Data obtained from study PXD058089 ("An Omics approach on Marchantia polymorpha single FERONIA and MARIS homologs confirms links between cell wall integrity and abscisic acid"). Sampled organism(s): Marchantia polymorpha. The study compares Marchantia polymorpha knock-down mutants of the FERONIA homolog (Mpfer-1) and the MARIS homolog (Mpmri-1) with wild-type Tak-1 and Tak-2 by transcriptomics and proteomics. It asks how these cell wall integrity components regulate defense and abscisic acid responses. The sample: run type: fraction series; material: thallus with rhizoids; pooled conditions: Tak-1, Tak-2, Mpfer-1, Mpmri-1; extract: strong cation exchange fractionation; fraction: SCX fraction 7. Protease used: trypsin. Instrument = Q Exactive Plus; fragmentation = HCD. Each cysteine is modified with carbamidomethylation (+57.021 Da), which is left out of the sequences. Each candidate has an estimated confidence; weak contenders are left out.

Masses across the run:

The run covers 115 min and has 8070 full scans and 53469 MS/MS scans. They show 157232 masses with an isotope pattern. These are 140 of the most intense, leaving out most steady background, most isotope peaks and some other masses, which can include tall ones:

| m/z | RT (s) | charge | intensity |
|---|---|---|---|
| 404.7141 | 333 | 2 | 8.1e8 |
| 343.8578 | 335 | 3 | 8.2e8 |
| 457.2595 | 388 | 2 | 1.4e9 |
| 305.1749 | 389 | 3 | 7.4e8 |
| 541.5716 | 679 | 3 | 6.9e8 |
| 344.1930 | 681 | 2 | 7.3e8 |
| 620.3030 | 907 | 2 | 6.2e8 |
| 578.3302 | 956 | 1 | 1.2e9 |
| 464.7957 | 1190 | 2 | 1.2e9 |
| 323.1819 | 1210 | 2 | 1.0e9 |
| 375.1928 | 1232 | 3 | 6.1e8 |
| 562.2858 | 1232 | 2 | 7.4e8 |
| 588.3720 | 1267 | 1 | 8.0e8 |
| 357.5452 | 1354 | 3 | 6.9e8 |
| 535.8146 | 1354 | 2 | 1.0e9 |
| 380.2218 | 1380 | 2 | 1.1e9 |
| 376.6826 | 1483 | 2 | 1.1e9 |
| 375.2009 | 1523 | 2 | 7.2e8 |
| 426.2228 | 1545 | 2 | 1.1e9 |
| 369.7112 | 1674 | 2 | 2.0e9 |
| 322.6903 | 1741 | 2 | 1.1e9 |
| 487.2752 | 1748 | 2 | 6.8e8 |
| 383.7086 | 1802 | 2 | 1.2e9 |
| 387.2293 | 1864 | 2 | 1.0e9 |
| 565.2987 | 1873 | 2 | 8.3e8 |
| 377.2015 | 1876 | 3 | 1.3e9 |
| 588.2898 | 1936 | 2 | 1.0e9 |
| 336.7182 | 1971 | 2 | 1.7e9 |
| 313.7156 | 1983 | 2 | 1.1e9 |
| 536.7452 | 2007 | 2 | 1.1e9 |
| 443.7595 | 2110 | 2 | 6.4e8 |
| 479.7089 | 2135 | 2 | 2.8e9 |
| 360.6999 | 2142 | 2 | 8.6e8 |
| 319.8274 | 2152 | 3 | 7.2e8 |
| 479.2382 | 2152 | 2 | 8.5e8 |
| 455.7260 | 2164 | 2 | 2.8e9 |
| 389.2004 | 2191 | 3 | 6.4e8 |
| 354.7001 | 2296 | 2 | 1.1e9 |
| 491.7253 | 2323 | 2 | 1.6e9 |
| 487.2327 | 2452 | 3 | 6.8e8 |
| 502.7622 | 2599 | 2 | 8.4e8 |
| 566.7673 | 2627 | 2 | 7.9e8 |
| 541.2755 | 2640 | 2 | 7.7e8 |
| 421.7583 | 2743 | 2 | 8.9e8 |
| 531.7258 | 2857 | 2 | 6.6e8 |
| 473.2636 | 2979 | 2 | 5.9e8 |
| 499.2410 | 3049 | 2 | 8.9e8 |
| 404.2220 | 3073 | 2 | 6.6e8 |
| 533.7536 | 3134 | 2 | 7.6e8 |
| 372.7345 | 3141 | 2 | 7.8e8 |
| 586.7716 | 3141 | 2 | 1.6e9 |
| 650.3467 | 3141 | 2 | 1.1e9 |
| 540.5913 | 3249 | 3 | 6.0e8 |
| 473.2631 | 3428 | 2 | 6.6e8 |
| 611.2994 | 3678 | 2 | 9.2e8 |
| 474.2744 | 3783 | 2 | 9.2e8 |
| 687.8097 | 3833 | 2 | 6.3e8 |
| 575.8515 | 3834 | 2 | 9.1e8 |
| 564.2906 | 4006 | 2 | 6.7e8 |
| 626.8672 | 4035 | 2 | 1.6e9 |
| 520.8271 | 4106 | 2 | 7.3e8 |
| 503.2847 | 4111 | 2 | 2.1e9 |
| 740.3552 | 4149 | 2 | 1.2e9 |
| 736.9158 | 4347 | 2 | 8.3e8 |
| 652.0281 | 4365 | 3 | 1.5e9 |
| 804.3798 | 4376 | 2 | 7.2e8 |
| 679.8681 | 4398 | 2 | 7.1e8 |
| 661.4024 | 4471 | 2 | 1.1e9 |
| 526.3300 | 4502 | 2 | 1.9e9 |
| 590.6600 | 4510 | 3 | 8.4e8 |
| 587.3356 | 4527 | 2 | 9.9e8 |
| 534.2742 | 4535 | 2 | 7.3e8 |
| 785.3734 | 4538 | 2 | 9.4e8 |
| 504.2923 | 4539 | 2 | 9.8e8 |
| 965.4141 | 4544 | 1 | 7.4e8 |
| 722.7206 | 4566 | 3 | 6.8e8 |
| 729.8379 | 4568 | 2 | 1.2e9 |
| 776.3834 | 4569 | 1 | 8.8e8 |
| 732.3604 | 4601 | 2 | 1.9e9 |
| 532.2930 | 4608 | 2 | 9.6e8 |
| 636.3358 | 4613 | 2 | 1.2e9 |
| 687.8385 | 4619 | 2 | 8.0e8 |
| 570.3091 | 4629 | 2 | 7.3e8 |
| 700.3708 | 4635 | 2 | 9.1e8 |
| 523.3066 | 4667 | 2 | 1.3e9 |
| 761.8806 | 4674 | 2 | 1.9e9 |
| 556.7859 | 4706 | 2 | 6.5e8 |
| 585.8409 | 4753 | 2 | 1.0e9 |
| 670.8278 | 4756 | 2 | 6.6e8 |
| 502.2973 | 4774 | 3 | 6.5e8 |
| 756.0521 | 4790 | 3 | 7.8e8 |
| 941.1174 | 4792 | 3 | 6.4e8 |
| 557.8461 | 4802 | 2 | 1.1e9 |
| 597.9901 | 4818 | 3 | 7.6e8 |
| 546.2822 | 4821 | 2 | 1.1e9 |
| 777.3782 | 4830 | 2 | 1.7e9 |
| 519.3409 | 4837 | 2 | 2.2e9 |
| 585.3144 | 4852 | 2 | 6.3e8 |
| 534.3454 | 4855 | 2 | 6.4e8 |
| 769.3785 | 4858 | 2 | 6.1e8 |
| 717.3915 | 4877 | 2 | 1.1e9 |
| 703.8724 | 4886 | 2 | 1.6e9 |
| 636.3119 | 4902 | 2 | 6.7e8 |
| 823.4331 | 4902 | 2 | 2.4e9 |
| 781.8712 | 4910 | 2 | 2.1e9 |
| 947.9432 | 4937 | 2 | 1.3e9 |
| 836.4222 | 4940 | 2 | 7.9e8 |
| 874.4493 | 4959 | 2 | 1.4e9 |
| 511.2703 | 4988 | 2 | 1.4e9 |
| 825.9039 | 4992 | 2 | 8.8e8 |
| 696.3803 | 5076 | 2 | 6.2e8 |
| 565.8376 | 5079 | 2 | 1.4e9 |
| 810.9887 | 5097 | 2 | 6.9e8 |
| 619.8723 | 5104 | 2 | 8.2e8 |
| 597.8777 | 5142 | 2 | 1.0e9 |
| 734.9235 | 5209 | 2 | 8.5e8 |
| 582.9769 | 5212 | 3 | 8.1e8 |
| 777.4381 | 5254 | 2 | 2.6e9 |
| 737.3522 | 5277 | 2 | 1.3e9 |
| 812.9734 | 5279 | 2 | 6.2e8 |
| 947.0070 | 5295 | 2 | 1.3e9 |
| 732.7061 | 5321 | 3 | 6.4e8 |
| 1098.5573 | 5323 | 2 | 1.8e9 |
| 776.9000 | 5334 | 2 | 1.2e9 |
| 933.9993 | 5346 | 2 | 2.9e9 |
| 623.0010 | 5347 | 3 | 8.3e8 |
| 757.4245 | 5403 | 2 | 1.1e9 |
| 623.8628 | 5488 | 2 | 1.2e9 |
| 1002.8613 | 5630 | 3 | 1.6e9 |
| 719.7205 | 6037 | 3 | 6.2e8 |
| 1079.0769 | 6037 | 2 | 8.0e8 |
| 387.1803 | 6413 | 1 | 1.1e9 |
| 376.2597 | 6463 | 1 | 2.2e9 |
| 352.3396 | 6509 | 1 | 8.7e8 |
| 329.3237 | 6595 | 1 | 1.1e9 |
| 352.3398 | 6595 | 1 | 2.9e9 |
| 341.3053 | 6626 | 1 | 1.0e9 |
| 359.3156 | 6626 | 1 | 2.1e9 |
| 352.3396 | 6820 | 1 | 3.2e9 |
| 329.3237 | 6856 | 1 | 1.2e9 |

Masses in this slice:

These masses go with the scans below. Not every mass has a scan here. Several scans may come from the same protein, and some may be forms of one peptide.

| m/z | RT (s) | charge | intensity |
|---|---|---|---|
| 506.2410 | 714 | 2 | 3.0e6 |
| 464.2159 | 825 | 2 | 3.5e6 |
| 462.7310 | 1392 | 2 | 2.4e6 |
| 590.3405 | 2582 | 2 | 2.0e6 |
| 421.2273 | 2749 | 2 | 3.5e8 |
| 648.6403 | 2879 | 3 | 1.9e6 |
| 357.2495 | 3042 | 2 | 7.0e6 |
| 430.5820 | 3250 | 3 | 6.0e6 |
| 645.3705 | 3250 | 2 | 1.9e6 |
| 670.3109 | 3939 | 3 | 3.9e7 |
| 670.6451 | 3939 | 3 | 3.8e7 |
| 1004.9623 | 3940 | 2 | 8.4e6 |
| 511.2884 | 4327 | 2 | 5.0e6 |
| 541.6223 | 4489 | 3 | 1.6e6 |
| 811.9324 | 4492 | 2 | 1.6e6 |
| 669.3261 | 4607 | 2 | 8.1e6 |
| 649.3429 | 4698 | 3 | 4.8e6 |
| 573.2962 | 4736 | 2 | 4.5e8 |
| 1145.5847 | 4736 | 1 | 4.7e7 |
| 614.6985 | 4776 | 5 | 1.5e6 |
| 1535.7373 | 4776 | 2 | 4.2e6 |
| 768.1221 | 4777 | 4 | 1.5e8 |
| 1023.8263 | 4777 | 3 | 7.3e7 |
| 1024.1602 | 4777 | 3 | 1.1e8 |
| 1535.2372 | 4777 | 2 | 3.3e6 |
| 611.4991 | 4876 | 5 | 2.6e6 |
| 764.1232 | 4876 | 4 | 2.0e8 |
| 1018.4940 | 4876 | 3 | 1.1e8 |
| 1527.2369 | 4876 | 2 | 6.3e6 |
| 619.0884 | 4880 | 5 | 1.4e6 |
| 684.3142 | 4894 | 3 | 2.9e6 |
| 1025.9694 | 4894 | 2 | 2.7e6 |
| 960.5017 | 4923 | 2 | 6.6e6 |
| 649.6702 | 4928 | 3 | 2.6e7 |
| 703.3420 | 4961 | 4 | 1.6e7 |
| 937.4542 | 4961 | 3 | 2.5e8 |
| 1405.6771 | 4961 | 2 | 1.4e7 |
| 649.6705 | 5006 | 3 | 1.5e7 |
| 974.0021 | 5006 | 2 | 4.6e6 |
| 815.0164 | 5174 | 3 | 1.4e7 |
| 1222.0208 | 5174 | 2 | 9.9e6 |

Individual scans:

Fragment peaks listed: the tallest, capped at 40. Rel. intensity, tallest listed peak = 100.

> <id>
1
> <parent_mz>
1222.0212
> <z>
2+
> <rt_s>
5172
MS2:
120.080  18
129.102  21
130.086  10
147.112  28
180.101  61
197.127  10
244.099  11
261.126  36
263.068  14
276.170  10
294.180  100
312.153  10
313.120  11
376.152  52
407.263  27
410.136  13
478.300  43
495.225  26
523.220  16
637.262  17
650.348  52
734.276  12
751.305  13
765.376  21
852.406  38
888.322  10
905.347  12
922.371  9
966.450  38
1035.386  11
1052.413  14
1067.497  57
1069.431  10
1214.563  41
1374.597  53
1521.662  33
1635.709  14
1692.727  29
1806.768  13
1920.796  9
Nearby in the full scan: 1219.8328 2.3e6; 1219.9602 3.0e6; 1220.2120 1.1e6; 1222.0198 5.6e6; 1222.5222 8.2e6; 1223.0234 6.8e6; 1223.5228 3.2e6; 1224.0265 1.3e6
Assignment: LM[Oxidation]DFNNGNFCFTNSDGDAIFK
Estimated probability: 0.99
Peak annotations: {"F immonium": 120.080, "y1-18": 129.102, "y1-17": 130.086, "y1": 147.112, "b2-64": 197.127, "b2": 261.126, "internal M[Oxidation]D": 263.068, "y2-18": 276.170, "y2": 294.180, "b3-64": 312.153, "b3": 376.152, "y3": 407.263, "internal M[Oxidation]DF": 410.136, "y4": 478.300, "a4": 495.225, "b4": 523.220, "b5": 637.262, "y6": 650.348, "b6-17": 734.276, "b6": 751.305, "y7": 765.376, "y8": 852.406, "b8-17": 905.347, "b8": 922.371, "y9": 966.450, "b9-17": 1052.413, "y10": 1067.497, "b9": 1069.431, "y11": 1214.563, "y12": 1374.597, "y13": 1521.662, "y14": 1635.709, "y15": 1692.727, "y16": 1806.768, "y17": 1920.796}

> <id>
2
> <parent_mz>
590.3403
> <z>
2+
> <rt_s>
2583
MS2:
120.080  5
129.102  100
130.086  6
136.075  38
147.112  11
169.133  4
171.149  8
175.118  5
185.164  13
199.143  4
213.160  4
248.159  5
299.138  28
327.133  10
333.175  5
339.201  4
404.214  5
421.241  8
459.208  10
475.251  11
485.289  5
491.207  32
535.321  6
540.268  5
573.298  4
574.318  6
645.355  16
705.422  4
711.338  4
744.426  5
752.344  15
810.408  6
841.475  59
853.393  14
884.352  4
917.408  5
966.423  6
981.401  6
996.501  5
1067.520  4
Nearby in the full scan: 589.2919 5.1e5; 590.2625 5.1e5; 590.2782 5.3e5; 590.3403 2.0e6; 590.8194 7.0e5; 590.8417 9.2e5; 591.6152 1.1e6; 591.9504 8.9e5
Assignment: [Gln->pyro-Glu]-QVKPVAVAAGEK
Estimated probability: 0.99
Peak annotations: {"y1-18": 129.102, "y1-17": 130.086, "y1": 147.112, "y3": 333.175, "b3": 339.201, "y4": 404.214, "y9(2+)": 421.241, "y5": 475.251, "y10(2+)": 485.289, "b5": 535.321, "y6": 574.318, "y7": 645.355, "b7": 705.422, "y8": 744.426, "y9": 841.475}

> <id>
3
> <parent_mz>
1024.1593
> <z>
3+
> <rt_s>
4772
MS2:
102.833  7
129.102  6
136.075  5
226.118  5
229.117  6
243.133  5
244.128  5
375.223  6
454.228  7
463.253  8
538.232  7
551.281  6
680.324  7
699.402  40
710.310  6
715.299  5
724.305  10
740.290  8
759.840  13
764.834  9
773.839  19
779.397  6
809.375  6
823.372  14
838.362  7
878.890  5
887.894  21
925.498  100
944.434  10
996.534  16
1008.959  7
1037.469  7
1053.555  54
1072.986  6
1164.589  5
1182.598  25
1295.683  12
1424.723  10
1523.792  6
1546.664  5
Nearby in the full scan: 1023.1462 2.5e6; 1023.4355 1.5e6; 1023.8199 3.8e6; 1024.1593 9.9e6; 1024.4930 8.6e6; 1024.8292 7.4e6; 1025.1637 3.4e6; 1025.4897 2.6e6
Assignment: DKFM[Oxidation]SDGKEETYVVELEGAPEPNIEVK as its M+1 isotope
Estimated probability: 0.99
Peak annotations: {"y1-18": 129.102, "Y immonium": 136.075, "b2-18": 226.118, "internal VE": 229.117, "internal EL": 243.133, "b2": 244.128, "y3": 375.223, "internal EPNI": 454.228, "y8(2+)": 463.253, "b4": 538.232, "internal PEPNI": 551.281, "internal PEPNIE": 680.324, "y6": 699.402, "b12-18(2+)": 715.299, "b12(2+)": 724.305, "b6": 740.290, "b13-18(2+)": 764.834, "b13(2+)": 773.839, "b14(2+)": 823.372, "b15-18(2+)": 878.890, "b15(2+)": 887.894, "y8": 925.498, "b16(2+)": 944.434, "y9": 996.534, "b17(2+)": 1008.959, "b18(2+)": 1037.469, "y10": 1053.555, "b19(2+)": 1072.986, "y11-18": 1164.589, "y11": 1182.598, "y12": 1295.683, "y13": 1424.723, "y14": 1523.792, "b13": 1546.664}

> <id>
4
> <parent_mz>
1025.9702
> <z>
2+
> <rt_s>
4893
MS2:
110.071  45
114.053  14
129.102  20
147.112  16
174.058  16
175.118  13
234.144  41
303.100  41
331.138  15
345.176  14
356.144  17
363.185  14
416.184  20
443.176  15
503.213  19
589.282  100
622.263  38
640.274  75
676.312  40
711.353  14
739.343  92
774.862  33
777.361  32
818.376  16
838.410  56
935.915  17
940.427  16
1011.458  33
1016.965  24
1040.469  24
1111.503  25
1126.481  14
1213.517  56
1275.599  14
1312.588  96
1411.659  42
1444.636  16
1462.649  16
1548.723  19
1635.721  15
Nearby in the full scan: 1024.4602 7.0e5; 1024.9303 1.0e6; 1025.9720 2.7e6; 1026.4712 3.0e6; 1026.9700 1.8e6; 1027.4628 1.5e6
Assignment: [Acetyl]-MELSHVVSDAYTSPEESK
Estimated probability: 0.99
Peak annotations: {"H immonium": 110.071, "y1-18": 129.102, "y1": 147.112, "b1": 174.058, "y2": 234.144, "b2": 303.100, "y3-18": 345.176, "internal PEE": 356.144, "y3": 363.185, "b3": 416.184, "internal SPEE": 443.176, "b4": 503.213, "y5": 589.282, "b5-18": 622.263, "b5": 640.274, "y6": 676.312, "a6": 711.353, "b6": 739.343, "y14(2+)": 774.862, "y7": 777.361, "y15(2+)": 818.376, "b7": 838.410, "y8": 940.427, "y9": 1011.458, "precursor-18(2+)": 1016.965, "b9": 1040.469, "b10": 1111.503, "y10": 1126.481, "y11": 1213.517, "y12": 1312.588, "y13": 1411.659, "b13-18": 1444.636, "b13": 1462.649, "y14": 1548.723}

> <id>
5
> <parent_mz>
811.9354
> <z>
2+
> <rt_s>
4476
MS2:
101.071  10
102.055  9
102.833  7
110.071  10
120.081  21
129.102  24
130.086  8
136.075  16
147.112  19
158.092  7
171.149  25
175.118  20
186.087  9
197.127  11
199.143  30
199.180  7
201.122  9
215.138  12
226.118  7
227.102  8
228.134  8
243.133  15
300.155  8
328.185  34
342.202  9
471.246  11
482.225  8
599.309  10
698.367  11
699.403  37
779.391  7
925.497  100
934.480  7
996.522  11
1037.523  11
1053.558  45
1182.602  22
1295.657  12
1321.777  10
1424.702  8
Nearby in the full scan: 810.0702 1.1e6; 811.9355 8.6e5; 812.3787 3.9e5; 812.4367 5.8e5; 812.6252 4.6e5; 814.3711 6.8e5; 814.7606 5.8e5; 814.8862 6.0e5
Assignment: VVELEGAPEPNIEVK
Estimated probability: 0.99
Peak annotations: {"E immonium": 102.055, "y1-18": 129.102, "y1-17": 130.086, "y1": 147.112, "a2": 171.149, "b2": 199.143, "internal EL-28": 215.138, "internal GAP": 226.118, "internal PE": 227.102, "internal NI": 228.134, "internal EL": 243.133, "internal LEG": 300.155, "b3": 328.185, "internal VEL": 342.202, "internal VELE": 471.246, "b7": 698.367, "y6": 699.403, "y8": 925.497, "y9": 996.522, "y10": 1053.558, "y11": 1182.602, "y13": 1424.702}

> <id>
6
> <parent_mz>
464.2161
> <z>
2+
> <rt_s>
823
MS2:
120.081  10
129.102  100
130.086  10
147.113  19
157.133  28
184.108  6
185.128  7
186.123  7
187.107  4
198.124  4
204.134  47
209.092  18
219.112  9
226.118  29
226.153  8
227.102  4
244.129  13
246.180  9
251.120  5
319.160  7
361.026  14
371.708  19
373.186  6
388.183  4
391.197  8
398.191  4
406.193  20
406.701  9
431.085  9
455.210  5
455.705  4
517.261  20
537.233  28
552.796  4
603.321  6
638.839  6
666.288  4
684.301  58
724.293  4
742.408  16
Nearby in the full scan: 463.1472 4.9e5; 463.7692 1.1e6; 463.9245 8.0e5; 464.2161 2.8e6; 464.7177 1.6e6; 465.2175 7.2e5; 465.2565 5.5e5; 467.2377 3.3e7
Assignment: DKFMSDGK
Estimated probability: 0.99
Peak annotations: {"F immonium": 120.081, "y1-18": 129.102, "y1-17": 130.086, "y1": 147.113, "y2-18": 186.123, "y2-17": 187.107, "y2": 204.134, "b2-18": 226.118, "b2-17": 227.102, "b2": 244.129, "y3": 319.160, "b3-18": 373.186, "y4-18": 388.183, "b3": 391.197, "y7-17(2+)": 398.191, "y4": 406.193, "y7(2+)": 406.701, "precursor-18(2+)": 455.210, "precursor-17(2+)": 455.705, "y5": 537.233, "y6-18": 666.288, "y6": 684.301, "b6": 724.293}

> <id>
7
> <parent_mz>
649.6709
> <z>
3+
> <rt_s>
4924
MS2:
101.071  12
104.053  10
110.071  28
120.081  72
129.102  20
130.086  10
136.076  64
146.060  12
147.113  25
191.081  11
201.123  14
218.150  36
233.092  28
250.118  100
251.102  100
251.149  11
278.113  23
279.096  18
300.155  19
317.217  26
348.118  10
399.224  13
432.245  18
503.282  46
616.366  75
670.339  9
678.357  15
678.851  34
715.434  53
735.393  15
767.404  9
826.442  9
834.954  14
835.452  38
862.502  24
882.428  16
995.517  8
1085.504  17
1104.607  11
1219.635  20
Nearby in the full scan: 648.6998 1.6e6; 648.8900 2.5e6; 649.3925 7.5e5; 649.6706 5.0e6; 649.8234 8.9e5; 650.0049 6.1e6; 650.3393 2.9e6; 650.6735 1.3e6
Assignment: NYSIIHN[Deamidated]NQFVIADVAK
Estimated probability: 0.70
Not ruled out: NYSIIHNN[Deamidated]QFVIADVAK - 0.15; NYSIIHNNQ[Deamidated]FVIADVAK - 0.05
Positional isomers that this scan does not fully resolve.
Peak annotations, assuming the first: {"Q immonium": 101.071, "H immonium": 110.071, "F immonium": 120.081, "y1-18": 129.102, "y1-17": 130.086, "Y immonium": 136.076, "y1": 147.113, "y2-17": 201.123, "y2": 218.150, "internal YS-18": 233.092, "a2": 250.118, "internal YS": 251.102, "internal IH": 251.149, "b2": 278.113, "internal IAD": 300.155, "y3": 317.217, "b3-17": 348.118, "internal VIAD": 399.224, "y4": 432.245, "y5": 503.282, "y6": 616.366, "y12-17(2+)": 670.339, "y12(2+)": 678.851, "y7": 715.434, "y13(2+)": 735.393, "y15-18(2+)": 826.442, "y15(2+)": 835.452, "y8": 862.502, "b9": 1085.504, "y10": 1104.607, "y11": 1219.635}

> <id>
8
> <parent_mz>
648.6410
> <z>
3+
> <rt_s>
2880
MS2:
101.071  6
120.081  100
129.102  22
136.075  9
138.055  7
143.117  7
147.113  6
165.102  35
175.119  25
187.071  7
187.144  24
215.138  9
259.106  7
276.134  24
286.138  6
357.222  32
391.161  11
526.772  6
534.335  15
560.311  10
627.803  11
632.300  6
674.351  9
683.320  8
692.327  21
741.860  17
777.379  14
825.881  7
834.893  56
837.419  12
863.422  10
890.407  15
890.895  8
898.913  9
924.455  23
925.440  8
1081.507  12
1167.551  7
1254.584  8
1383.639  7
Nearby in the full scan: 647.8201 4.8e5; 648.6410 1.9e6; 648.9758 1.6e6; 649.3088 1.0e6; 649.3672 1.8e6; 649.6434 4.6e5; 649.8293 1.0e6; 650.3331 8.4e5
Assignment: FQDAVESDKSYNANLSR
Estimated probability: 0.99
Peak annotations: {"Q immonium": 101.071, "F immonium": 120.081, "Y immonium": 136.075, "y1": 175.119, "internal DA": 187.071, "b2-17": 259.106, "b2": 276.134, "internal DAV": 286.138, "y3-18": 357.222, "b3": 391.161, "y9(2+)": 526.772, "y5": 560.311, "y11(2+)": 627.803, "y6": 674.351, "y12-18(2+)": 683.320, "y12(2+)": 692.327, "y13(2+)": 741.860, "y14(2+)": 777.379, "y15-18(2+)": 825.881, "y15(2+)": 834.893, "y7": 837.419, "y16-17(2+)": 890.407, "y16(2+)": 898.913, "y8": 924.455, "y11": 1254.584, "y12": 1383.639}

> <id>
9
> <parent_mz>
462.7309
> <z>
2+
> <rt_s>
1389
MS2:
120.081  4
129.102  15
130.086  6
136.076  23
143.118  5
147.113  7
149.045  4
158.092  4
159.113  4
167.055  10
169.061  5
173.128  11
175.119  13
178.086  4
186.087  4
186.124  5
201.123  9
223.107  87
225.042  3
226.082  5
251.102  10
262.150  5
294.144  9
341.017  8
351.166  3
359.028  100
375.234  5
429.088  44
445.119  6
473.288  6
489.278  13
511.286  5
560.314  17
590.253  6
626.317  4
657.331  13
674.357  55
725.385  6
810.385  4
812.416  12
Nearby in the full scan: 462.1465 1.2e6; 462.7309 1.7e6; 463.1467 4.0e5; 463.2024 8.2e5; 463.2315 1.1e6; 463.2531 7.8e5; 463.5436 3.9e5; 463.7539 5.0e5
Compared with scan 8, this peptide measures about 1019.45 Da lighter. Shared peaks include scan 8's y1, y5 and y6.
Assignment: SYNANLSR
Estimated probability: 0.99
Peak annotations: {"Y immonium": 136.076, "y1-17": 158.092, "internal LS-28": 173.128, "y1": 175.119, "internal NA": 186.087, "internal LS": 201.123, "a2": 223.107, "b2": 251.102, "y2": 262.150, "y3": 375.234, "y4": 489.278, "y5": 560.314, "y6-17": 657.331, "y6": 674.357}

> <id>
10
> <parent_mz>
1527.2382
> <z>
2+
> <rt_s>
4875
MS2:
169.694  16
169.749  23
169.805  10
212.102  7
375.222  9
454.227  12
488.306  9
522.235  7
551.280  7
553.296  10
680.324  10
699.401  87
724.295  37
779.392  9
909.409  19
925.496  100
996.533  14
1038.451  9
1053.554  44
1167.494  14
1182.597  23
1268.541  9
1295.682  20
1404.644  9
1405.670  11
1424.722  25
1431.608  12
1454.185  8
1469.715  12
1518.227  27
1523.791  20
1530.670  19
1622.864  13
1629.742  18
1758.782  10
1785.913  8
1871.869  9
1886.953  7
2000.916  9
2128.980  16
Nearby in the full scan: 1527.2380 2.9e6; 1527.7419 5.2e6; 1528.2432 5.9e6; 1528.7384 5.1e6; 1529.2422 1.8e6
Against scan 5, the neutral mass is about 1430.61 Da heavier. The peaks in common include scan 5's y6, y8, y9, y10, y11 and y13. Moved by the same mass: scan 5's b2 to 1629.742 (b14 here), b3 to 1758.782 (b15 here), b7 to 2128.980 (b19 here).
Assignment: DKFMSDGKEETYVVELEGAPEPNIEVK
Estimated probability: 0.99
Peak annotations: {"internal PN": 212.102, "y3": 375.222, "internal EPNI": 454.227, "y4": 488.306, "b4": 522.235, "internal PEPNI": 551.280, "internal PNIEV": 553.296, "internal PEPNIE": 680.324, "y6": 699.401, "b6": 724.295, "b8": 909.409, "y8": 925.496, "y9": 996.533, "b9": 1038.451, "y10": 1053.554, "b10": 1167.494, "y11": 1182.597, "b11": 1268.541, "y12": 1295.682, "b25(2+)": 1404.644, "y25(2+)": 1405.670, "y13": 1424.722, "b12": 1431.608, "b26(2+)": 1454.185, "y26(2+)": 1469.715, "precursor-18(2+)": 1518.227, "y14": 1523.791, "b13": 1530.670, "y15": 1622.864, "b14": 1629.742, "b15": 1758.782, "y16": 1785.913, "b16": 1871.869, "y17": 1886.953, "b17": 2000.916, "b19": 2128.980}

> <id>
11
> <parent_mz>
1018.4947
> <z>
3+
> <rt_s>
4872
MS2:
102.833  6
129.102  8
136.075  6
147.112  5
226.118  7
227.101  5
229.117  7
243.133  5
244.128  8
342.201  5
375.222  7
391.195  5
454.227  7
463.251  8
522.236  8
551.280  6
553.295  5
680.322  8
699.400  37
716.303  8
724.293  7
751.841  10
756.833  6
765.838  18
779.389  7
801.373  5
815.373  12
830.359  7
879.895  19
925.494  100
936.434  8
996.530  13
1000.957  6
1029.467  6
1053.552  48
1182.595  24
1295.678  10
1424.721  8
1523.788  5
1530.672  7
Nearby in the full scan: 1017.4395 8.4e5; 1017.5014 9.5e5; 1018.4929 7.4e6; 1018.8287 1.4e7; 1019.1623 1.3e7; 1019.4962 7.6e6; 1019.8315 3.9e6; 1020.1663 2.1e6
Same neutral mass as scan 10, in a different charge state and at about the same time. The peaks in common include scan 10's y6, y8, y9, y10, y11, y12, y13 and y14.
Assignment: DKFMSDGKEETYVVELEGAPEPNIEVK
Estimated probability: 0.99
Peak annotations: {"y1-18": 129.102, "Y immonium": 136.075, "y1": 147.112, "b2-18": 226.118, "b2-17": 227.101, "internal VE": 229.117, "internal EL": 243.133, "b2": 244.128, "internal VEL": 342.201, "y3": 375.222, "b3": 391.195, "internal EPNI": 454.227, "y8(2+)": 463.251, "b4": 522.236, "internal PEPNI": 551.280, "internal PNIEV": 553.295, "internal PEPNIE": 680.322, "y6": 699.400, "b12(2+)": 716.303, "b6": 724.293, "b13-18(2+)": 756.833, "b13(2+)": 765.838, "b14(2+)": 815.373, "b15(2+)": 879.895, "y8": 925.494, "b16(2+)": 936.434, "y9": 996.530, "b17(2+)": 1000.957, "b18(2+)": 1029.467, "y10": 1053.552, "y11": 1182.595, "y12": 1295.678, "y13": 1424.721, "y14": 1523.788, "b13": 1530.672}

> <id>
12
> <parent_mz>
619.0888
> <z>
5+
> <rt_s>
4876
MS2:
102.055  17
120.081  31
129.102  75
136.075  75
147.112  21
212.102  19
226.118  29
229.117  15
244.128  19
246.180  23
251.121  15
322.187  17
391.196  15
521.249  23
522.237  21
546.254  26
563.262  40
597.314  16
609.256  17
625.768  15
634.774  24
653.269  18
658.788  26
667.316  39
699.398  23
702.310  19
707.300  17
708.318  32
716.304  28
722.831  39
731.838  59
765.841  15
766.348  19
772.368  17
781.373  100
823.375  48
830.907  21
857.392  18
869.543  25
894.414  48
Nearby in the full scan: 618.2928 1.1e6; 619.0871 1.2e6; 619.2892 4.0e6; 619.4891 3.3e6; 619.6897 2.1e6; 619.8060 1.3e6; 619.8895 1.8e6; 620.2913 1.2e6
Assignment: DKFMSDGKEETYVVELEGAPEPNIEVK + a calcium ion in place of two protons (+37.947 Da) (site open)
Estimated probability: 0.40
Peak annotations: {"E immonium": 102.055, "F immonium": 120.081, "y1-18": 129.102, "Y immonium": 136.075, "y1": 147.112, "internal PN": 212.102, "b2-18": 226.118, "internal VE": 229.117, "b2": 244.128, "y2": 246.180, "b3": 391.196, "b4": 522.237, "y10(2+)": 546.254, "b11-18(2+)": 625.768, "b11(2+)": 634.774, "y12(2+)": 667.316, "y6": 699.398, "b12-18(2+)": 707.300, "b12(2+)": 716.304, "y13-18(2+)": 722.831, "y13(2+)": 731.838, "b13(2+)": 765.841, "b13(2+)+i": 766.348, "y14-18(2+)": 772.368, "y14(2+)": 781.373, "y15(2+)": 830.907, "y23(3+)": 857.392}

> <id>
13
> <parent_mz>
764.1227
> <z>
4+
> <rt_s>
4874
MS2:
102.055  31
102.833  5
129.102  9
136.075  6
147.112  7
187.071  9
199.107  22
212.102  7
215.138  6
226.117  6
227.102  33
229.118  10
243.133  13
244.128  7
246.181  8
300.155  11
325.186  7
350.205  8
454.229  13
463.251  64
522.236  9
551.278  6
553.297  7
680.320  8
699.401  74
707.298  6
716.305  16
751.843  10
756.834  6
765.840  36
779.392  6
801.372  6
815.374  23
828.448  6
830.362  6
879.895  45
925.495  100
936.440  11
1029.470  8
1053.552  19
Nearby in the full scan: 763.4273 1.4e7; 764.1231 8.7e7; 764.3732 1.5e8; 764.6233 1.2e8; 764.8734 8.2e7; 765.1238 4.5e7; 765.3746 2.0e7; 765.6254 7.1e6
Same neutral mass as scan 10, at another charge and at about the same time. Recurring here: that scan's b4, y6, y8 and y10.
Assignment: DKFMSDGKEETYVVELEGAPEPNIEVK
Estimated probability: 0.99
Peak annotations: {"E immonium": 102.055, "y1-18": 129.102, "Y immonium": 136.075, "y1": 147.112, "internal EG": 187.071, "internal PN": 212.102, "internal EL-28": 215.138, "b2-18": 226.117, "b2-17": 227.102, "internal VE": 229.118, "internal EL": 243.133, "b2": 244.128, "y2": 246.181, "internal LEG": 300.155, "internal PNI": 325.186, "y6(2+)": 350.205, "internal EPNI": 454.229, "y8(2+)": 463.251, "b4": 522.236, "internal PEPNI": 551.278, "internal PNIEV": 553.297, "internal PEPNIE": 680.320, "y6": 699.401, "b12-18(2+)": 707.298, "b12(2+)": 716.305, "b13-18(2+)": 756.834, "b13(2+)": 765.840, "b14(2+)": 815.374, "y7": 828.448, "b15(2+)": 879.895, "y8": 925.495, "b16(2+)": 936.440, "b18(2+)": 1029.470, "y10": 1053.552}

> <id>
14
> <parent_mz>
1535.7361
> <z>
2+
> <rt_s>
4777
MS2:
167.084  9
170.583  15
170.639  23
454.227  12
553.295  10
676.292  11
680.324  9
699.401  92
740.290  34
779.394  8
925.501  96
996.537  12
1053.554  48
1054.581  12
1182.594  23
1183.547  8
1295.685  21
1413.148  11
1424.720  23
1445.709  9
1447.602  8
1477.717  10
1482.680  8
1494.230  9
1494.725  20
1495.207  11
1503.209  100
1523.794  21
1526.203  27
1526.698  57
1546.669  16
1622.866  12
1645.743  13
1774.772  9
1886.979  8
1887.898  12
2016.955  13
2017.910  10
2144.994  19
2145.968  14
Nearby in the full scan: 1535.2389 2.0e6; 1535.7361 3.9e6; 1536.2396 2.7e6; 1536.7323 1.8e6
Assignment: DKFM[Oxidation]SDGKEETYVVELEGAPEPNIEVK as its M+1 isotope
Estimated probability: 0.90
Peak annotations: {"internal EPNI": 454.227, "internal PNIEV": 553.295, "b6-64": 676.292, "internal PEPNIE": 680.324, "y6": 699.401, "b6": 740.290, "y8": 925.501, "y9": 996.537, "y10": 1053.554, "y11": 1182.594, "y12": 1295.685, "y13": 1424.720, "b12": 1447.602, "y26(2+)": 1477.717, "b13-64": 1482.680, "y14": 1523.794, "precursor-17(2+)": 1526.698, "b13": 1546.669, "y15": 1622.866, "b14": 1645.743, "b15": 1774.772, "y17": 1886.979, "b19": 2144.994}

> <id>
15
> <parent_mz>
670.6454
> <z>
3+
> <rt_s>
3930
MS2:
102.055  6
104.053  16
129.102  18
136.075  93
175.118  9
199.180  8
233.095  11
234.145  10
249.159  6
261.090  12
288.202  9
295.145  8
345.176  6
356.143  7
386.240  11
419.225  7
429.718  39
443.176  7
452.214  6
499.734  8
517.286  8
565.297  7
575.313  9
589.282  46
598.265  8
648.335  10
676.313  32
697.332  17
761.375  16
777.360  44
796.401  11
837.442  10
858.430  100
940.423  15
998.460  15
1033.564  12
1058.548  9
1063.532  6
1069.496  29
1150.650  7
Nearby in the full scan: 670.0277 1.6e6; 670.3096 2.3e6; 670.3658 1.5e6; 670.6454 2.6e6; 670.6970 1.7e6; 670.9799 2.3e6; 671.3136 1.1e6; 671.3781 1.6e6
Assignment: MELSHVVSDAYTSPEESK as its M+1 isotope
Estimated probability: 0.99
Peak annotations: {"E immonium": 102.055, "M immonium": 104.053, "y1-18": 129.102, "Y immonium": 136.075, "a2": 233.095, "y2": 234.145, "b2": 261.090, "y5(2+)": 295.145, "y3-18": 345.176, "internal PEE": 356.143, "internal SPEE": 443.176, "b9(2+)": 499.734, "y5": 589.282, "b5": 598.265, "y6": 676.313, "b6": 697.332, "y7": 777.360, "b7": 796.401, "y8": 940.423, "b9": 998.460, "b10": 1069.496}

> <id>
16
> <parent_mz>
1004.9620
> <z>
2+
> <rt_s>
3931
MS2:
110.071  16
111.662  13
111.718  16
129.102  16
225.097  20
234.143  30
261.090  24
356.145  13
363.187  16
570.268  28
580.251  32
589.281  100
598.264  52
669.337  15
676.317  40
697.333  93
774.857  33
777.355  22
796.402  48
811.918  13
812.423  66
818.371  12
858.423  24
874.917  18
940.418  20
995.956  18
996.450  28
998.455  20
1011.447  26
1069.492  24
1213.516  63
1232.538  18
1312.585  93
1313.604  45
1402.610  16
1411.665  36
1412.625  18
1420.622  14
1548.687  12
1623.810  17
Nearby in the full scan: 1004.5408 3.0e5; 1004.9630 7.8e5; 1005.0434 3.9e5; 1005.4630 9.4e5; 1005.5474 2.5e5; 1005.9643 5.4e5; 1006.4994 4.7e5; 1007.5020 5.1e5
Relative to scan 4, this peptide measures about 42.02 Da lighter. The peaks in common include that scan's y7, y8, y9, y11, y12, y13, y14(2+) and y15(2+). Shifted by that mass: that scan's b2 to 261.090, b5 to 598.264, b6 to 697.333, b7 to 796.402, b9 to 998.455.
Assignment: MELSHVVSDAYTSPEESK
Estimated probability: 0.99
Peak annotations: {"H immonium": 110.071, "y1-18": 129.102, "internal SH": 225.097, "y2": 234.143, "b2": 261.090, "internal PEE": 356.145, "y3": 363.187, "a5": 570.268, "b5-18": 580.251, "y5": 589.281, "b5": 598.264, "a6": 669.337, "y6": 676.317, "b6": 697.333, "y14(2+)": 774.857, "y7": 777.355, "b7": 796.402, "y15(2+)": 818.371, "y16(2+)": 874.917, "y8": 940.418, "precursor-18(2+)": 995.956, "precursor-17(2+)": 996.450, "b9": 998.455, "y9": 1011.447, "b10": 1069.492, "y11": 1213.516, "b11": 1232.538, "y12": 1312.585, "b13-18": 1402.610, "y13": 1411.665, "b13": 1420.622, "y14": 1548.687}

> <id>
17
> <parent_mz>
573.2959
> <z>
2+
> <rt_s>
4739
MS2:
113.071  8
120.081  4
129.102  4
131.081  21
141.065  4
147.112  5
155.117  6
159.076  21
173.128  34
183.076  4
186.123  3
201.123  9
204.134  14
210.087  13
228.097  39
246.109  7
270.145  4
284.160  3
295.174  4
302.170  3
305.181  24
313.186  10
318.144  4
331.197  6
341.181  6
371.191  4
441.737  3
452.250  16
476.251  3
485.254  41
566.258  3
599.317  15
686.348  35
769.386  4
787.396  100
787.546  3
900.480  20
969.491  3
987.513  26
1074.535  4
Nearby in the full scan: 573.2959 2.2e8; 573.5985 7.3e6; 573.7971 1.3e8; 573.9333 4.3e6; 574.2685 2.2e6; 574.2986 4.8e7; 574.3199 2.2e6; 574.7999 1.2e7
Assignment: ASSITSFFTGK
Estimated probability: 0.99
Peak annotations: {"F immonium": 120.081, "y1-18": 129.102, "a2": 131.081, "b2-18": 141.065, "y1": 147.112, "b2": 159.076, "internal SI-28": 173.128, "y2-18": 186.123, "internal SI": 201.123, "y2": 204.134, "b3-18": 228.097, "b3": 246.109, "internal SIT-18": 284.160, "internal SIT": 302.170, "y3": 305.181, "b4-18": 341.181, "y8-18(2+)": 441.737, "y4": 452.250, "y9-18(2+)": 485.254, "y5": 599.317, "y6": 686.348, "y7-18": 769.386, "y7": 787.396, "y8": 900.480, "y9": 987.513, "y10": 1074.535}

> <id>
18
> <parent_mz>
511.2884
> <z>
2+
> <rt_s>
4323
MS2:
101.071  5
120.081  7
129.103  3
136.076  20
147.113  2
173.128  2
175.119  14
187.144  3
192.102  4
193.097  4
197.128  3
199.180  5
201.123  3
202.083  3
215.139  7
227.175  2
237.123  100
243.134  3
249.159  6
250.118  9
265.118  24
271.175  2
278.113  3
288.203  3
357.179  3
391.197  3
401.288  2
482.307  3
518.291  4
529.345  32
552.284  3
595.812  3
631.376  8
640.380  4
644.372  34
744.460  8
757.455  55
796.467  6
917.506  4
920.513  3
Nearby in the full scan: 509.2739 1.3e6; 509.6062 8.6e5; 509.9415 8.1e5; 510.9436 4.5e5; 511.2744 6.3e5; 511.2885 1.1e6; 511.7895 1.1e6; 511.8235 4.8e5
Assignment: TYLDGALLR
Estimated probability: 0.99
Peak annotations: {"Y immonium": 136.076, "y1": 175.119, "internal LL-28": 199.180, "internal LL": 227.175, "a2": 237.123, "b2": 265.118, "y2-17": 271.175, "y2": 288.203, "internal LDGA": 357.179, "y3": 401.288, "y5": 529.345, "y6": 644.372, "y7": 757.455, "y8": 920.513}

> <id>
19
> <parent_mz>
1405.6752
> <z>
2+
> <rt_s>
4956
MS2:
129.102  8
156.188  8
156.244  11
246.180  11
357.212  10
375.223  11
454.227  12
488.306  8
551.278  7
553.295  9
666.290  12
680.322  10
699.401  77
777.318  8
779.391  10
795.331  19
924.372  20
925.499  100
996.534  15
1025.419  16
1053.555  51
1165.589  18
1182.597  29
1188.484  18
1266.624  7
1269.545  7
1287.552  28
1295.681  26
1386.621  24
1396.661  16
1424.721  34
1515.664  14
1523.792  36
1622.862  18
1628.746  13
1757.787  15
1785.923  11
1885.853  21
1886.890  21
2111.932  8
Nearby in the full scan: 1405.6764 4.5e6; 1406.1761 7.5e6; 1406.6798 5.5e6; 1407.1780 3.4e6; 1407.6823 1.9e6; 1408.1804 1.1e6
Against scan 13, this peptide measures about 243.13 Da lighter. Recurring here: that scan's y2, y6, y8 and y10.
Assignment: FMSDGKEETYVVELEGAPEPNIEVK
Estimated probability: 0.99
Peak annotations: {"y1-18": 129.102, "y2": 246.180, "y3-18": 357.212, "y3": 375.223, "internal EPNI": 454.227, "y4": 488.306, "internal PEPNI": 551.278, "internal PNIEV": 553.295, "b6": 666.290, "internal PEPNIE": 680.322, "y6": 699.401, "b7-18": 777.318, "b7": 795.331, "b8": 924.372, "y8": 925.499, "y9": 996.534, "b9": 1025.419, "y10": 1053.555, "y21(2+)": 1165.589, "y11": 1182.597, "b10": 1188.484, "y23(2+)": 1266.624, "b11-18": 1269.545, "b11": 1287.552, "y12": 1295.681, "b12": 1386.621, "precursor-18(2+)": 1396.661, "y13": 1424.721, "b13": 1515.664, "y14": 1523.792, "y15": 1622.862, "b14": 1628.746, "b15": 1757.787, "y16": 1785.923, "b17": 1885.853, "b19": 2111.932}

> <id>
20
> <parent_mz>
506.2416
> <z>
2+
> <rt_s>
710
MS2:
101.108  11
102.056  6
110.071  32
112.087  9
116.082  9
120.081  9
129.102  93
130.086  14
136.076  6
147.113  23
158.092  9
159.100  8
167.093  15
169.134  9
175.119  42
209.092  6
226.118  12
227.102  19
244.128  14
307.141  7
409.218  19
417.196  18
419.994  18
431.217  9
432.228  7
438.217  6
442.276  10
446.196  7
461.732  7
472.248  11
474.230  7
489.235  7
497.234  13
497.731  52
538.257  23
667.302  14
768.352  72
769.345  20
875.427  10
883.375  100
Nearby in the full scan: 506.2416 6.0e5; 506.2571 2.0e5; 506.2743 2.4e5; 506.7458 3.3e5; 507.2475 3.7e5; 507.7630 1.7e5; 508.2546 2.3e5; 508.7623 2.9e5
Assignment: KDTEESFR
Estimated probability: 0.99
Peak annotations: {"a1": 101.108, "E immonium": 102.056, "R-17 immonium": 112.087, "F immonium": 120.081, "y1-17": 158.092, "y1": 175.119, "b2-18": 226.118, "b2-17": 227.102, "b2": 244.128, "y3": 409.218, "precursor-18(2+)": 497.234, "precursor-17(2+)": 497.731, "y4": 538.257, "y5": 667.302, "y6": 768.352, "y7": 883.375}

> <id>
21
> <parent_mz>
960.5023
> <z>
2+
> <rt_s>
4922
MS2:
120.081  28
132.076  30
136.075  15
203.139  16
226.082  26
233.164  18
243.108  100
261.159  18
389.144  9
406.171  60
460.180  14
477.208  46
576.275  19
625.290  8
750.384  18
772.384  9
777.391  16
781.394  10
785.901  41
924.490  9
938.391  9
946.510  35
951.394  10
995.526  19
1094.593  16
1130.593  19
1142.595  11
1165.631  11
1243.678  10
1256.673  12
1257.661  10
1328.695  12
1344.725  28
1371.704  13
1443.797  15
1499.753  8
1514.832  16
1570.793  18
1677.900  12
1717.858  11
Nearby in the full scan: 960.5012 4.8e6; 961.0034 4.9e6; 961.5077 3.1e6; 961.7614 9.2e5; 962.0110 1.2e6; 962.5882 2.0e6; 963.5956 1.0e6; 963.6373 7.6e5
Assignment: NQYAVTIRPNVDQAFIA
Estimated probability: 0.99
Peak annotations: {"F immonium": 120.081, "Y immonium": 136.075, "y2": 203.139, "b2-17": 226.082, "internal FI-28": 233.164, "b2": 243.108, "internal FI": 261.159, "b3-17": 389.144, "b3": 406.171, "b4-17": 460.180, "b4": 477.208, "b5": 576.275, "internal PNVDQA": 625.290, "b13(2+)": 750.384, "b14-17(2+)": 777.391, "b14(2+)": 785.901, "b8": 946.510, "y10": 1130.593, "y11": 1243.678, "b11": 1256.673, "y12": 1344.725, "b12": 1371.704, "y13": 1443.797, "b13": 1499.753, "y14": 1514.832, "b14": 1570.793, "y15": 1677.900, "b15": 1717.858}

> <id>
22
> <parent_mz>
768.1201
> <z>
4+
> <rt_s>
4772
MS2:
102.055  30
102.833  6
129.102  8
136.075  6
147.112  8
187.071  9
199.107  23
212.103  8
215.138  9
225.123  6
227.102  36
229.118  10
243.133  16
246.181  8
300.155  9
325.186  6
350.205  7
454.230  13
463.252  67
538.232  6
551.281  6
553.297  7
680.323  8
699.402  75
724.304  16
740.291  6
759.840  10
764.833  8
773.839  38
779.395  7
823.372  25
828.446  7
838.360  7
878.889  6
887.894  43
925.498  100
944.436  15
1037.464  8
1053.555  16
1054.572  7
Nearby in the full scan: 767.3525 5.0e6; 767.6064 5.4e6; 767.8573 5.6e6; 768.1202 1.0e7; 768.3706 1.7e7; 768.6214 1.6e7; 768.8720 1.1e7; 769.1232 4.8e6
Relative to scan 11, the neutral mass is about 15.99 Da heavier. Shared peaks include scan 11's y1, y6, y8, y8(2+) and y10. Moved by the same mass, divided by the ion's charge: that scan's b4 to 538.232, b6 to 740.291, b12(2+) to 724.304, b13(2+) to 773.839, b14(2+) to 823.372.
Assignment: DKFM[Oxidation]SDGKEETYVVELEGAPEPNIEVK
Estimated probability: 0.99
Peak annotations: {"E immonium": 102.055, "y1-18": 129.102, "Y immonium": 136.075, "y1": 147.112, "internal EG": 187.071, "internal PN": 212.103, "internal EL-28": 215.138, "internal EL-18": 225.123, "b2-17": 227.102, "internal VE": 229.118, "internal EL": 243.133, "y2": 246.181, "internal LEG": 300.155, "internal PNI": 325.186, "y6(2+)": 350.205, "internal EPNI": 454.230, "y8(2+)": 463.252, "b4": 538.232, "internal PEPNI": 551.281, "internal PNIEV": 553.297, "internal PEPNIE": 680.323, "y6": 699.402, "b12(2+)": 724.304, "b6": 740.291, "b13-18(2+)": 764.833, "b13(2+)": 773.839, "b14(2+)": 823.372, "y7": 828.446, "b15-18(2+)": 878.889, "b15(2+)": 887.894, "y8": 925.498, "b16(2+)": 944.436, "b18(2+)": 1037.464, "y10": 1053.555}

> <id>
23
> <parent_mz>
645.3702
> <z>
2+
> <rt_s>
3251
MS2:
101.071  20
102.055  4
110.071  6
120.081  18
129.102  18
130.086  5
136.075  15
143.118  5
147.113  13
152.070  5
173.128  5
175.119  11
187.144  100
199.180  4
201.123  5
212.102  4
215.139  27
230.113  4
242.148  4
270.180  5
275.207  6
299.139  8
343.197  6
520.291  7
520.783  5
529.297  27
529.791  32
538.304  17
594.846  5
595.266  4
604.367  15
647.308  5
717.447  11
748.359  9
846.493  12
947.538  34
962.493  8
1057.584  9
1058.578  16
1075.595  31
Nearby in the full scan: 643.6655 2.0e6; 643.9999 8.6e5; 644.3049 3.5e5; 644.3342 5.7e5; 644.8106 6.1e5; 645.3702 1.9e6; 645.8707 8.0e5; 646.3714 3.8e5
Assignment: TIQTEISELKK
Estimated probability: 0.99
Peak annotations: {"Q immonium": 101.071, "E immonium": 102.055, "y1-18": 129.102, "y1-17": 130.086, "y1": 147.113, "internal IS-28": 173.128, "a2": 187.144, "internal IS": 201.123, "internal QT-18": 212.102, "b2": 215.139, "internal QT": 230.113, "internal IQ": 242.148, "y2": 275.207, "b3": 343.197, "y9-18(2+)": 529.297, "y9-17(2+)": 529.791, "y9(2+)": 538.304, "y10(2+)": 594.846, "y5": 604.367, "y6": 717.447, "y7": 846.493, "y8": 947.538, "y9-18": 1057.584, "y9-17": 1058.578, "y9": 1075.595}

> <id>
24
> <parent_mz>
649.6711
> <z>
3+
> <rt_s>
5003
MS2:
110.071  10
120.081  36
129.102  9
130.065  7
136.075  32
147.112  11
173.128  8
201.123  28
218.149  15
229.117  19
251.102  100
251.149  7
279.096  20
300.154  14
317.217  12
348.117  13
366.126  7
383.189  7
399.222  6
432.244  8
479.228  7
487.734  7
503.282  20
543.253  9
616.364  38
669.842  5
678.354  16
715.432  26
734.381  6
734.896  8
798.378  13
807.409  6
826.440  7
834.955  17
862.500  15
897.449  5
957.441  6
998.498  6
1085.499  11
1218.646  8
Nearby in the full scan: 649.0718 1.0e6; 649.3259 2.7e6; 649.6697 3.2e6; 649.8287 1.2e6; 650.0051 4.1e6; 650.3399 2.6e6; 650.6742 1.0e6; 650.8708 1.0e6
Assignment: N[Deamidated]YSIIHNNQFVIADVAK
Estimated probability: 0.98
Peak annotations: {"H immonium": 110.071, "F immonium": 120.081, "y1-18": 129.102, "Y immonium": 136.075, "y1": 147.112, "y2-17": 201.123, "y2": 218.149, "a2": 251.102, "internal IH": 251.149, "b2": 279.096, "internal IAD": 300.154, "y3": 317.217, "b3-18": 348.117, "b3": 366.126, "internal VIAD": 399.222, "y4": 432.244, "b8(2+)": 479.228, "y5": 503.282, "b9(2+)": 543.253, "y6": 616.364, "y12-17(2+)": 669.842, "y12(2+)": 678.354, "y7": 715.432, "y13(2+)": 734.896, "y15-17(2+)": 826.440, "y15(2+)": 834.955, "y8": 862.500, "b8": 957.441, "b9": 1085.499, "y11": 1218.646}

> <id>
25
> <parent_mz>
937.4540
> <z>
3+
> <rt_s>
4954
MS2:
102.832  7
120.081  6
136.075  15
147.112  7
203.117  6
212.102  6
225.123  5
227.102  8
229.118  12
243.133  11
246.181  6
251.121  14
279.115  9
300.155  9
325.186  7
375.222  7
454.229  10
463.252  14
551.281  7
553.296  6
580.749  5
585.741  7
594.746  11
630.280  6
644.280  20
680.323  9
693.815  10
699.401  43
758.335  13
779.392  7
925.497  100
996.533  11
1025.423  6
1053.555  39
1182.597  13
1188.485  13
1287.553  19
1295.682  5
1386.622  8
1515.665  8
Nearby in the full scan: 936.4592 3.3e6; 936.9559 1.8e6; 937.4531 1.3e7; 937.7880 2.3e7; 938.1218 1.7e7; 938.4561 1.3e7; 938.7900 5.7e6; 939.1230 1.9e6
Same neutral mass as scan 19, in a different charge state and at about the same time. Shared peaks include that scan's y2, y3, y6, y8, y9, y10, y11 and y12.
Assignment: FMSDGKEETYVVELEGAPEPNIEVK
Estimated probability: 0.99
Peak annotations: {"F immonium": 120.081, "Y immonium": 136.075, "y1": 147.112, "internal PN": 212.102, "internal EL-18": 225.123, "internal PE": 227.102, "internal VE": 229.118, "internal EL": 243.133, "y2": 246.181, "a2": 251.121, "b2": 279.115, "internal LEG": 300.155, "internal PNI": 325.186, "y3": 375.222, "internal EPNI": 454.229, "y8(2+)": 463.252, "internal PEPNI": 551.281, "internal PNIEV": 553.296, "b10-18(2+)": 585.741, "b10(2+)": 594.746, "b11(2+)": 644.280, "internal PEPNIE": 680.323, "b12(2+)": 693.815, "y6": 699.401, "b13(2+)": 758.335, "y8": 925.497, "y9": 996.533, "b9": 1025.423, "y10": 1053.555, "y11": 1182.597, "b10": 1188.485, "b11": 1287.553, "y12": 1295.682, "b12": 1386.622, "b13": 1515.665}

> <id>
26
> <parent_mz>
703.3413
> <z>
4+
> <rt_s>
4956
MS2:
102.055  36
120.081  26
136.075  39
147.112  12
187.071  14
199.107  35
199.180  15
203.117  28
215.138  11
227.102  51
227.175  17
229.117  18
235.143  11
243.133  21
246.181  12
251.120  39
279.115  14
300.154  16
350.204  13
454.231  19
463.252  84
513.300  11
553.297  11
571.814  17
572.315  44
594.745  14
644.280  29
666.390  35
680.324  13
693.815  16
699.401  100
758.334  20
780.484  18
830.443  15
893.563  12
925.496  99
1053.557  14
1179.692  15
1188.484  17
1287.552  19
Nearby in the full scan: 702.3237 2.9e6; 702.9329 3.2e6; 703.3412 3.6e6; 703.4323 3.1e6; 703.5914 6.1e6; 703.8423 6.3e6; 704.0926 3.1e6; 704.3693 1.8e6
Same neutral mass as scan 19, at another charge and at about the same time. The peaks in common include scan 19's b10, b11, y2, y6, y8 and y10.
Assignment: FMSDGKEETYVVELEGAPEPNIEVK
Estimated probability: 0.90
Peak annotations: {"E immonium": 102.055, "F immonium": 120.081, "Y immonium": 136.075, "y1": 147.112, "internal EG": 187.071, "internal PE-28": 199.107, "internal EL-28": 215.138, "internal PE": 227.102, "internal VE": 229.117, "internal EL": 243.133, "y2": 246.181, "a2": 251.120, "b2": 279.115, "internal LEG": 300.154, "y6(2+)": 350.204, "internal EPNI": 454.231, "y8(2+)": 463.252, "internal PNIEV": 553.297, "b10(2+)": 594.745, "b11(2+)": 644.280, "internal PEPNIE": 680.324, "b12(2+)": 693.815, "y6": 699.401, "b13(2+)": 758.334, "y8": 925.496, "y10": 1053.557, "b10": 1188.484, "b11": 1287.552}

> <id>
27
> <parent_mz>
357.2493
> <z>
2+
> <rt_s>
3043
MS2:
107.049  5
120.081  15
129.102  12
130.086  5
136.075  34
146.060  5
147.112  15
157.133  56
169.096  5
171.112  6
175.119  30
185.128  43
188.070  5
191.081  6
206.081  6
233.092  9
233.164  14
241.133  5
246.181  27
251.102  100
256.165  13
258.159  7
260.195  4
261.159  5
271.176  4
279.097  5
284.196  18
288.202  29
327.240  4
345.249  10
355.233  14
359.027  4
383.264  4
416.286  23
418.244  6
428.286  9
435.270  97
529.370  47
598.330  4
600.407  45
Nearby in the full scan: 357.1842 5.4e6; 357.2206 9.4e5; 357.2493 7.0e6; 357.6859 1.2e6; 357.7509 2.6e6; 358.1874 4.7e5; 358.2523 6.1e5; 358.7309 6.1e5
Assignment: LAIAVVK
Estimated probability: 0.99
Peak annotations: {"y1-18": 129.102, "y1-17": 130.086, "y1": 147.112, "a2": 157.133, "b2": 185.128, "y2": 246.181, "internal AIA": 256.165, "internal IAV": 284.196, "y3-18": 327.240, "y3": 345.249, "internal AIAV": 355.233, "internal IAVV": 383.264, "y4": 416.286, "y5": 529.370, "y6": 600.407}

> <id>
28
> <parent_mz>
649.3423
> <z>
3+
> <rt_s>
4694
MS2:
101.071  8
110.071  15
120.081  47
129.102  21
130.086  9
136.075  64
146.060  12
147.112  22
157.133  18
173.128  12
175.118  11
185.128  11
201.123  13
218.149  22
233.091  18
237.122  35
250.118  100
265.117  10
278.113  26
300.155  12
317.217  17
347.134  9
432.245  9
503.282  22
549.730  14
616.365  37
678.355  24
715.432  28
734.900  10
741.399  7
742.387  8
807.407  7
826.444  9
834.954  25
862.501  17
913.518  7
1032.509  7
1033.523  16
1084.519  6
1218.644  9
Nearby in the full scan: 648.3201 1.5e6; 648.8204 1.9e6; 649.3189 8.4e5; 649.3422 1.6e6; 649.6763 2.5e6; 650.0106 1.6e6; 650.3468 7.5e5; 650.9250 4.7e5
Relative to scan 24, the neutral mass is about 0.99 Da lighter. The peaks in common include scan 24's y5, y6, y7, y8, y11, y12(2+), y13(2+) and y15(2+). Shifted by that mass: scan 24's b2 to 278.113, b9 to 1084.519.
Assignment: NYSIIHNNQFVIADVAK
Estimated probability: 0.99
Peak annotations: {"Q immonium": 101.071, "H immonium": 110.071, "F immonium": 120.081, "y1-18": 129.102, "y1-17": 130.086, "Y immonium": 136.075, "y1": 147.112, "internal IA-28": 157.133, "internal IA": 185.128, "y2-17": 201.123, "y2": 218.149, "a2": 250.118, "b2": 278.113, "internal IAD": 300.155, "y3": 317.217, "b3-18": 347.134, "y4": 432.245, "y5": 503.282, "y6": 616.365, "y12(2+)": 678.355, "y7": 715.432, "y13(2+)": 734.900, "y15-17(2+)": 826.444, "y15(2+)": 834.954, "y8": 862.501, "b9": 1084.519, "y11": 1218.644}

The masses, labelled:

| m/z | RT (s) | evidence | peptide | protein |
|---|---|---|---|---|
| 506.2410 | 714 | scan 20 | KDTEESFR | DUF7906 domain-containing protein (A0A176VSH4) |
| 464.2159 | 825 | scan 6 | DKFMSDGK | Tubby C-terminal domain-containing protein (A0A176WI07) |
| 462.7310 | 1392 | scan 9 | SYNANLSR | GPN-loop GTPase (A0A176VGF8) |
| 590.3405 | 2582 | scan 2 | [Gln->pyro-Glu]-QVKPVAVAAGEK | Uncharacterized protein (A0AAF6B2D4) |
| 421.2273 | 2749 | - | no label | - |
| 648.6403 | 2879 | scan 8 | FQDAVESDKSYNANLSR | GPN-loop GTPase (A0A176VGF8) |
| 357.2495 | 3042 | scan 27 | LAIAVVK | DUF7906 domain-containing protein (A0A176VSH4) |
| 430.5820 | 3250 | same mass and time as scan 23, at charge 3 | TIQTEISELKK | Uncharacterized protein (A0AAF6B2D4) |
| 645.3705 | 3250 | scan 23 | TIQTEISELKK | Uncharacterized protein (A0AAF6B2D4) |
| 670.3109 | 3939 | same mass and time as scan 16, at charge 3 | MELSHVVSDAYTSPEESK | Tubby C-terminal domain-containing protein (A0A176WI07) |
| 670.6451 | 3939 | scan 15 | MELSHVVSDAYTSPEESK as its M+1 isotope | Tubby C-terminal domain-containing protein (A0A176WI07) |
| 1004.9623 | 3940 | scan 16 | MELSHVVSDAYTSPEESK | Tubby C-terminal domain-containing protein (A0A176WI07) |
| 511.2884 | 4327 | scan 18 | TYLDGALLR | DUF7906 domain-containing protein (A0A176VSH4) |
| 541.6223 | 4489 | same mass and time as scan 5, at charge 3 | VVELEGAPEPNIEVK | Tubby C-terminal domain-containing protein (A0A176WI07) |
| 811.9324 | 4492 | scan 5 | VVELEGAPEPNIEVK | Tubby C-terminal domain-containing protein (A0A176WI07) |
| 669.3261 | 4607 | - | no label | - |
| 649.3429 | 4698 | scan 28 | NYSIIHNNQFVIADVAK | Tubby C-terminal domain-containing protein (A0A176WI07) |
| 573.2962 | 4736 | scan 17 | ASSITSFFTGK | Tubby C-terminal domain-containing protein (A0A176WI07) |
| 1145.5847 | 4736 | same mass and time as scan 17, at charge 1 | ASSITSFFTGK | Tubby C-terminal domain-containing protein (A0A176WI07) |
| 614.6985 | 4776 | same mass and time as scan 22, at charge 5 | DKFM[Oxidation]SDGKEETYVVELEGAPEPNIEVK | Tubby C-terminal domain-containing protein (A0A176WI07) |
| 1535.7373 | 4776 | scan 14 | DKFM[Oxidation]SDGKEETYVVELEGAPEPNIEVK as its M+1 isotope | Tubby C-terminal domain-containing protein (A0A176WI07) |
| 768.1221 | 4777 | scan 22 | DKFM[Oxidation]SDGKEETYVVELEGAPEPNIEVK | Tubby C-terminal domain-containing protein (A0A176WI07) |
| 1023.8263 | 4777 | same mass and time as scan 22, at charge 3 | DKFM[Oxidation]SDGKEETYVVELEGAPEPNIEVK | Tubby C-terminal domain-containing protein (A0A176WI07) |
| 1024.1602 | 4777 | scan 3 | DKFM[Oxidation]SDGKEETYVVELEGAPEPNIEVK as its M+1 isotope | Tubby C-terminal domain-containing protein (A0A176WI07) |
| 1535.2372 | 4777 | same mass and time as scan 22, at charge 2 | DKFM[Oxidation]SDGKEETYVVELEGAPEPNIEVK | Tubby C-terminal domain-containing protein (A0A176WI07) |
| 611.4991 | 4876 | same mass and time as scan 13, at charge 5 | DKFMSDGKEETYVVELEGAPEPNIEVK | Tubby C-terminal domain-containing protein (A0A176WI07) |
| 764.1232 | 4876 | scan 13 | DKFMSDGKEETYVVELEGAPEPNIEVK | Tubby C-terminal domain-containing protein (A0A176WI07) |
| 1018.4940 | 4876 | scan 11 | DKFMSDGKEETYVVELEGAPEPNIEVK | Tubby C-terminal domain-containing protein (A0A176WI07) |
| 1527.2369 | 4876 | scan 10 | DKFMSDGKEETYVVELEGAPEPNIEVK | Tubby C-terminal domain-containing protein (A0A176WI07) |
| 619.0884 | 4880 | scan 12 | DKFMSDGKEETYVVELEGAPEPNIEVK + a calcium ion in place of two protons (+37.947 Da) (site open) (only a guess) | Tubby C-terminal domain-containing protein (A0A176WI07), if the peptide is right |
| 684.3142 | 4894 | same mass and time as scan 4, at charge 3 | [Acetyl]-MELSHVVSDAYTSPEESK | Tubby C-terminal domain-containing protein (A0A176WI07) |
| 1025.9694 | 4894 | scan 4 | [Acetyl]-MELSHVVSDAYTSPEESK | Tubby C-terminal domain-containing protein (A0A176WI07) |
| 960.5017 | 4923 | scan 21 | NQYAVTIRPNVDQAFIA | Tubby C-terminal domain-containing protein (A0A176WI07) |
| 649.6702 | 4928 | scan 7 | NYSIIHN[Deamidated]NQFVIADVAK (site uncertain) | Tubby C-terminal domain-containing protein (A0A176WI07) |
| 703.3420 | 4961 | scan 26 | FMSDGKEETYVVELEGAPEPNIEVK | Tubby C-terminal domain-containing protein (A0A176WI07) |
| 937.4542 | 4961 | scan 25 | FMSDGKEETYVVELEGAPEPNIEVK | Tubby C-terminal domain-containing protein (A0A176WI07) |
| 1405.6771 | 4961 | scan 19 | FMSDGKEETYVVELEGAPEPNIEVK | Tubby C-terminal domain-containing protein (A0A176WI07) |
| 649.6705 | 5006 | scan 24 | N[Deamidated]YSIIHNNQFVIADVAK | Tubby C-terminal domain-containing protein (A0A176WI07) |
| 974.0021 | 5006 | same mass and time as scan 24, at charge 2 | N[Deamidated]YSIIHNNQFVIADVAK | Tubby C-terminal domain-containing protein (A0A176WI07) |
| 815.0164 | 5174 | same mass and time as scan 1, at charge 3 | LM[Oxidation]DFNNGNFCFTNSDGDAIFK | Tubby C-terminal domain-containing protein (A0A176WI07) |
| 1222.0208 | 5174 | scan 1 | LM[Oxidation]DFNNGNFCFTNSDGDAIFK | Tubby C-terminal domain-containing protein (A0A176WI07) |

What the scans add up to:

- Scans 1, 3, 4, 5, 6, 7, 10, 11, 13, 14, 15, 16, 17, 19, 21, 22, 24, 25, 26 and 28: 9 peptides of Tubby C-terminal domain-containing protein (AXG93_107s1010, A0A176WI07). These scans cover residues 133-150, 157-177, 229-255 and 262-306 of its 334 residues. Scan 12 may belong here too.
- Scans 2 and 23: 2 peptides of Uncharacterized protein (Mp_3g18960, A0AAF6B2D4). These scans cover residues 160-182 of its 313 residues.
- Scans 8 and 9: 2 peptides of GPN-loop GTPase (AXG93_1520s1240, A0A176VGF8). These scans cover residues 229-245 of its 376 residues.
- Scans 18, 20 and 27: 3 peptides of DUF7906 domain-containing protein (AXG93_745s1040, A0A176VSH4). These scans cover residues 321-328, 416-422 and 444-452 of its 828 residues.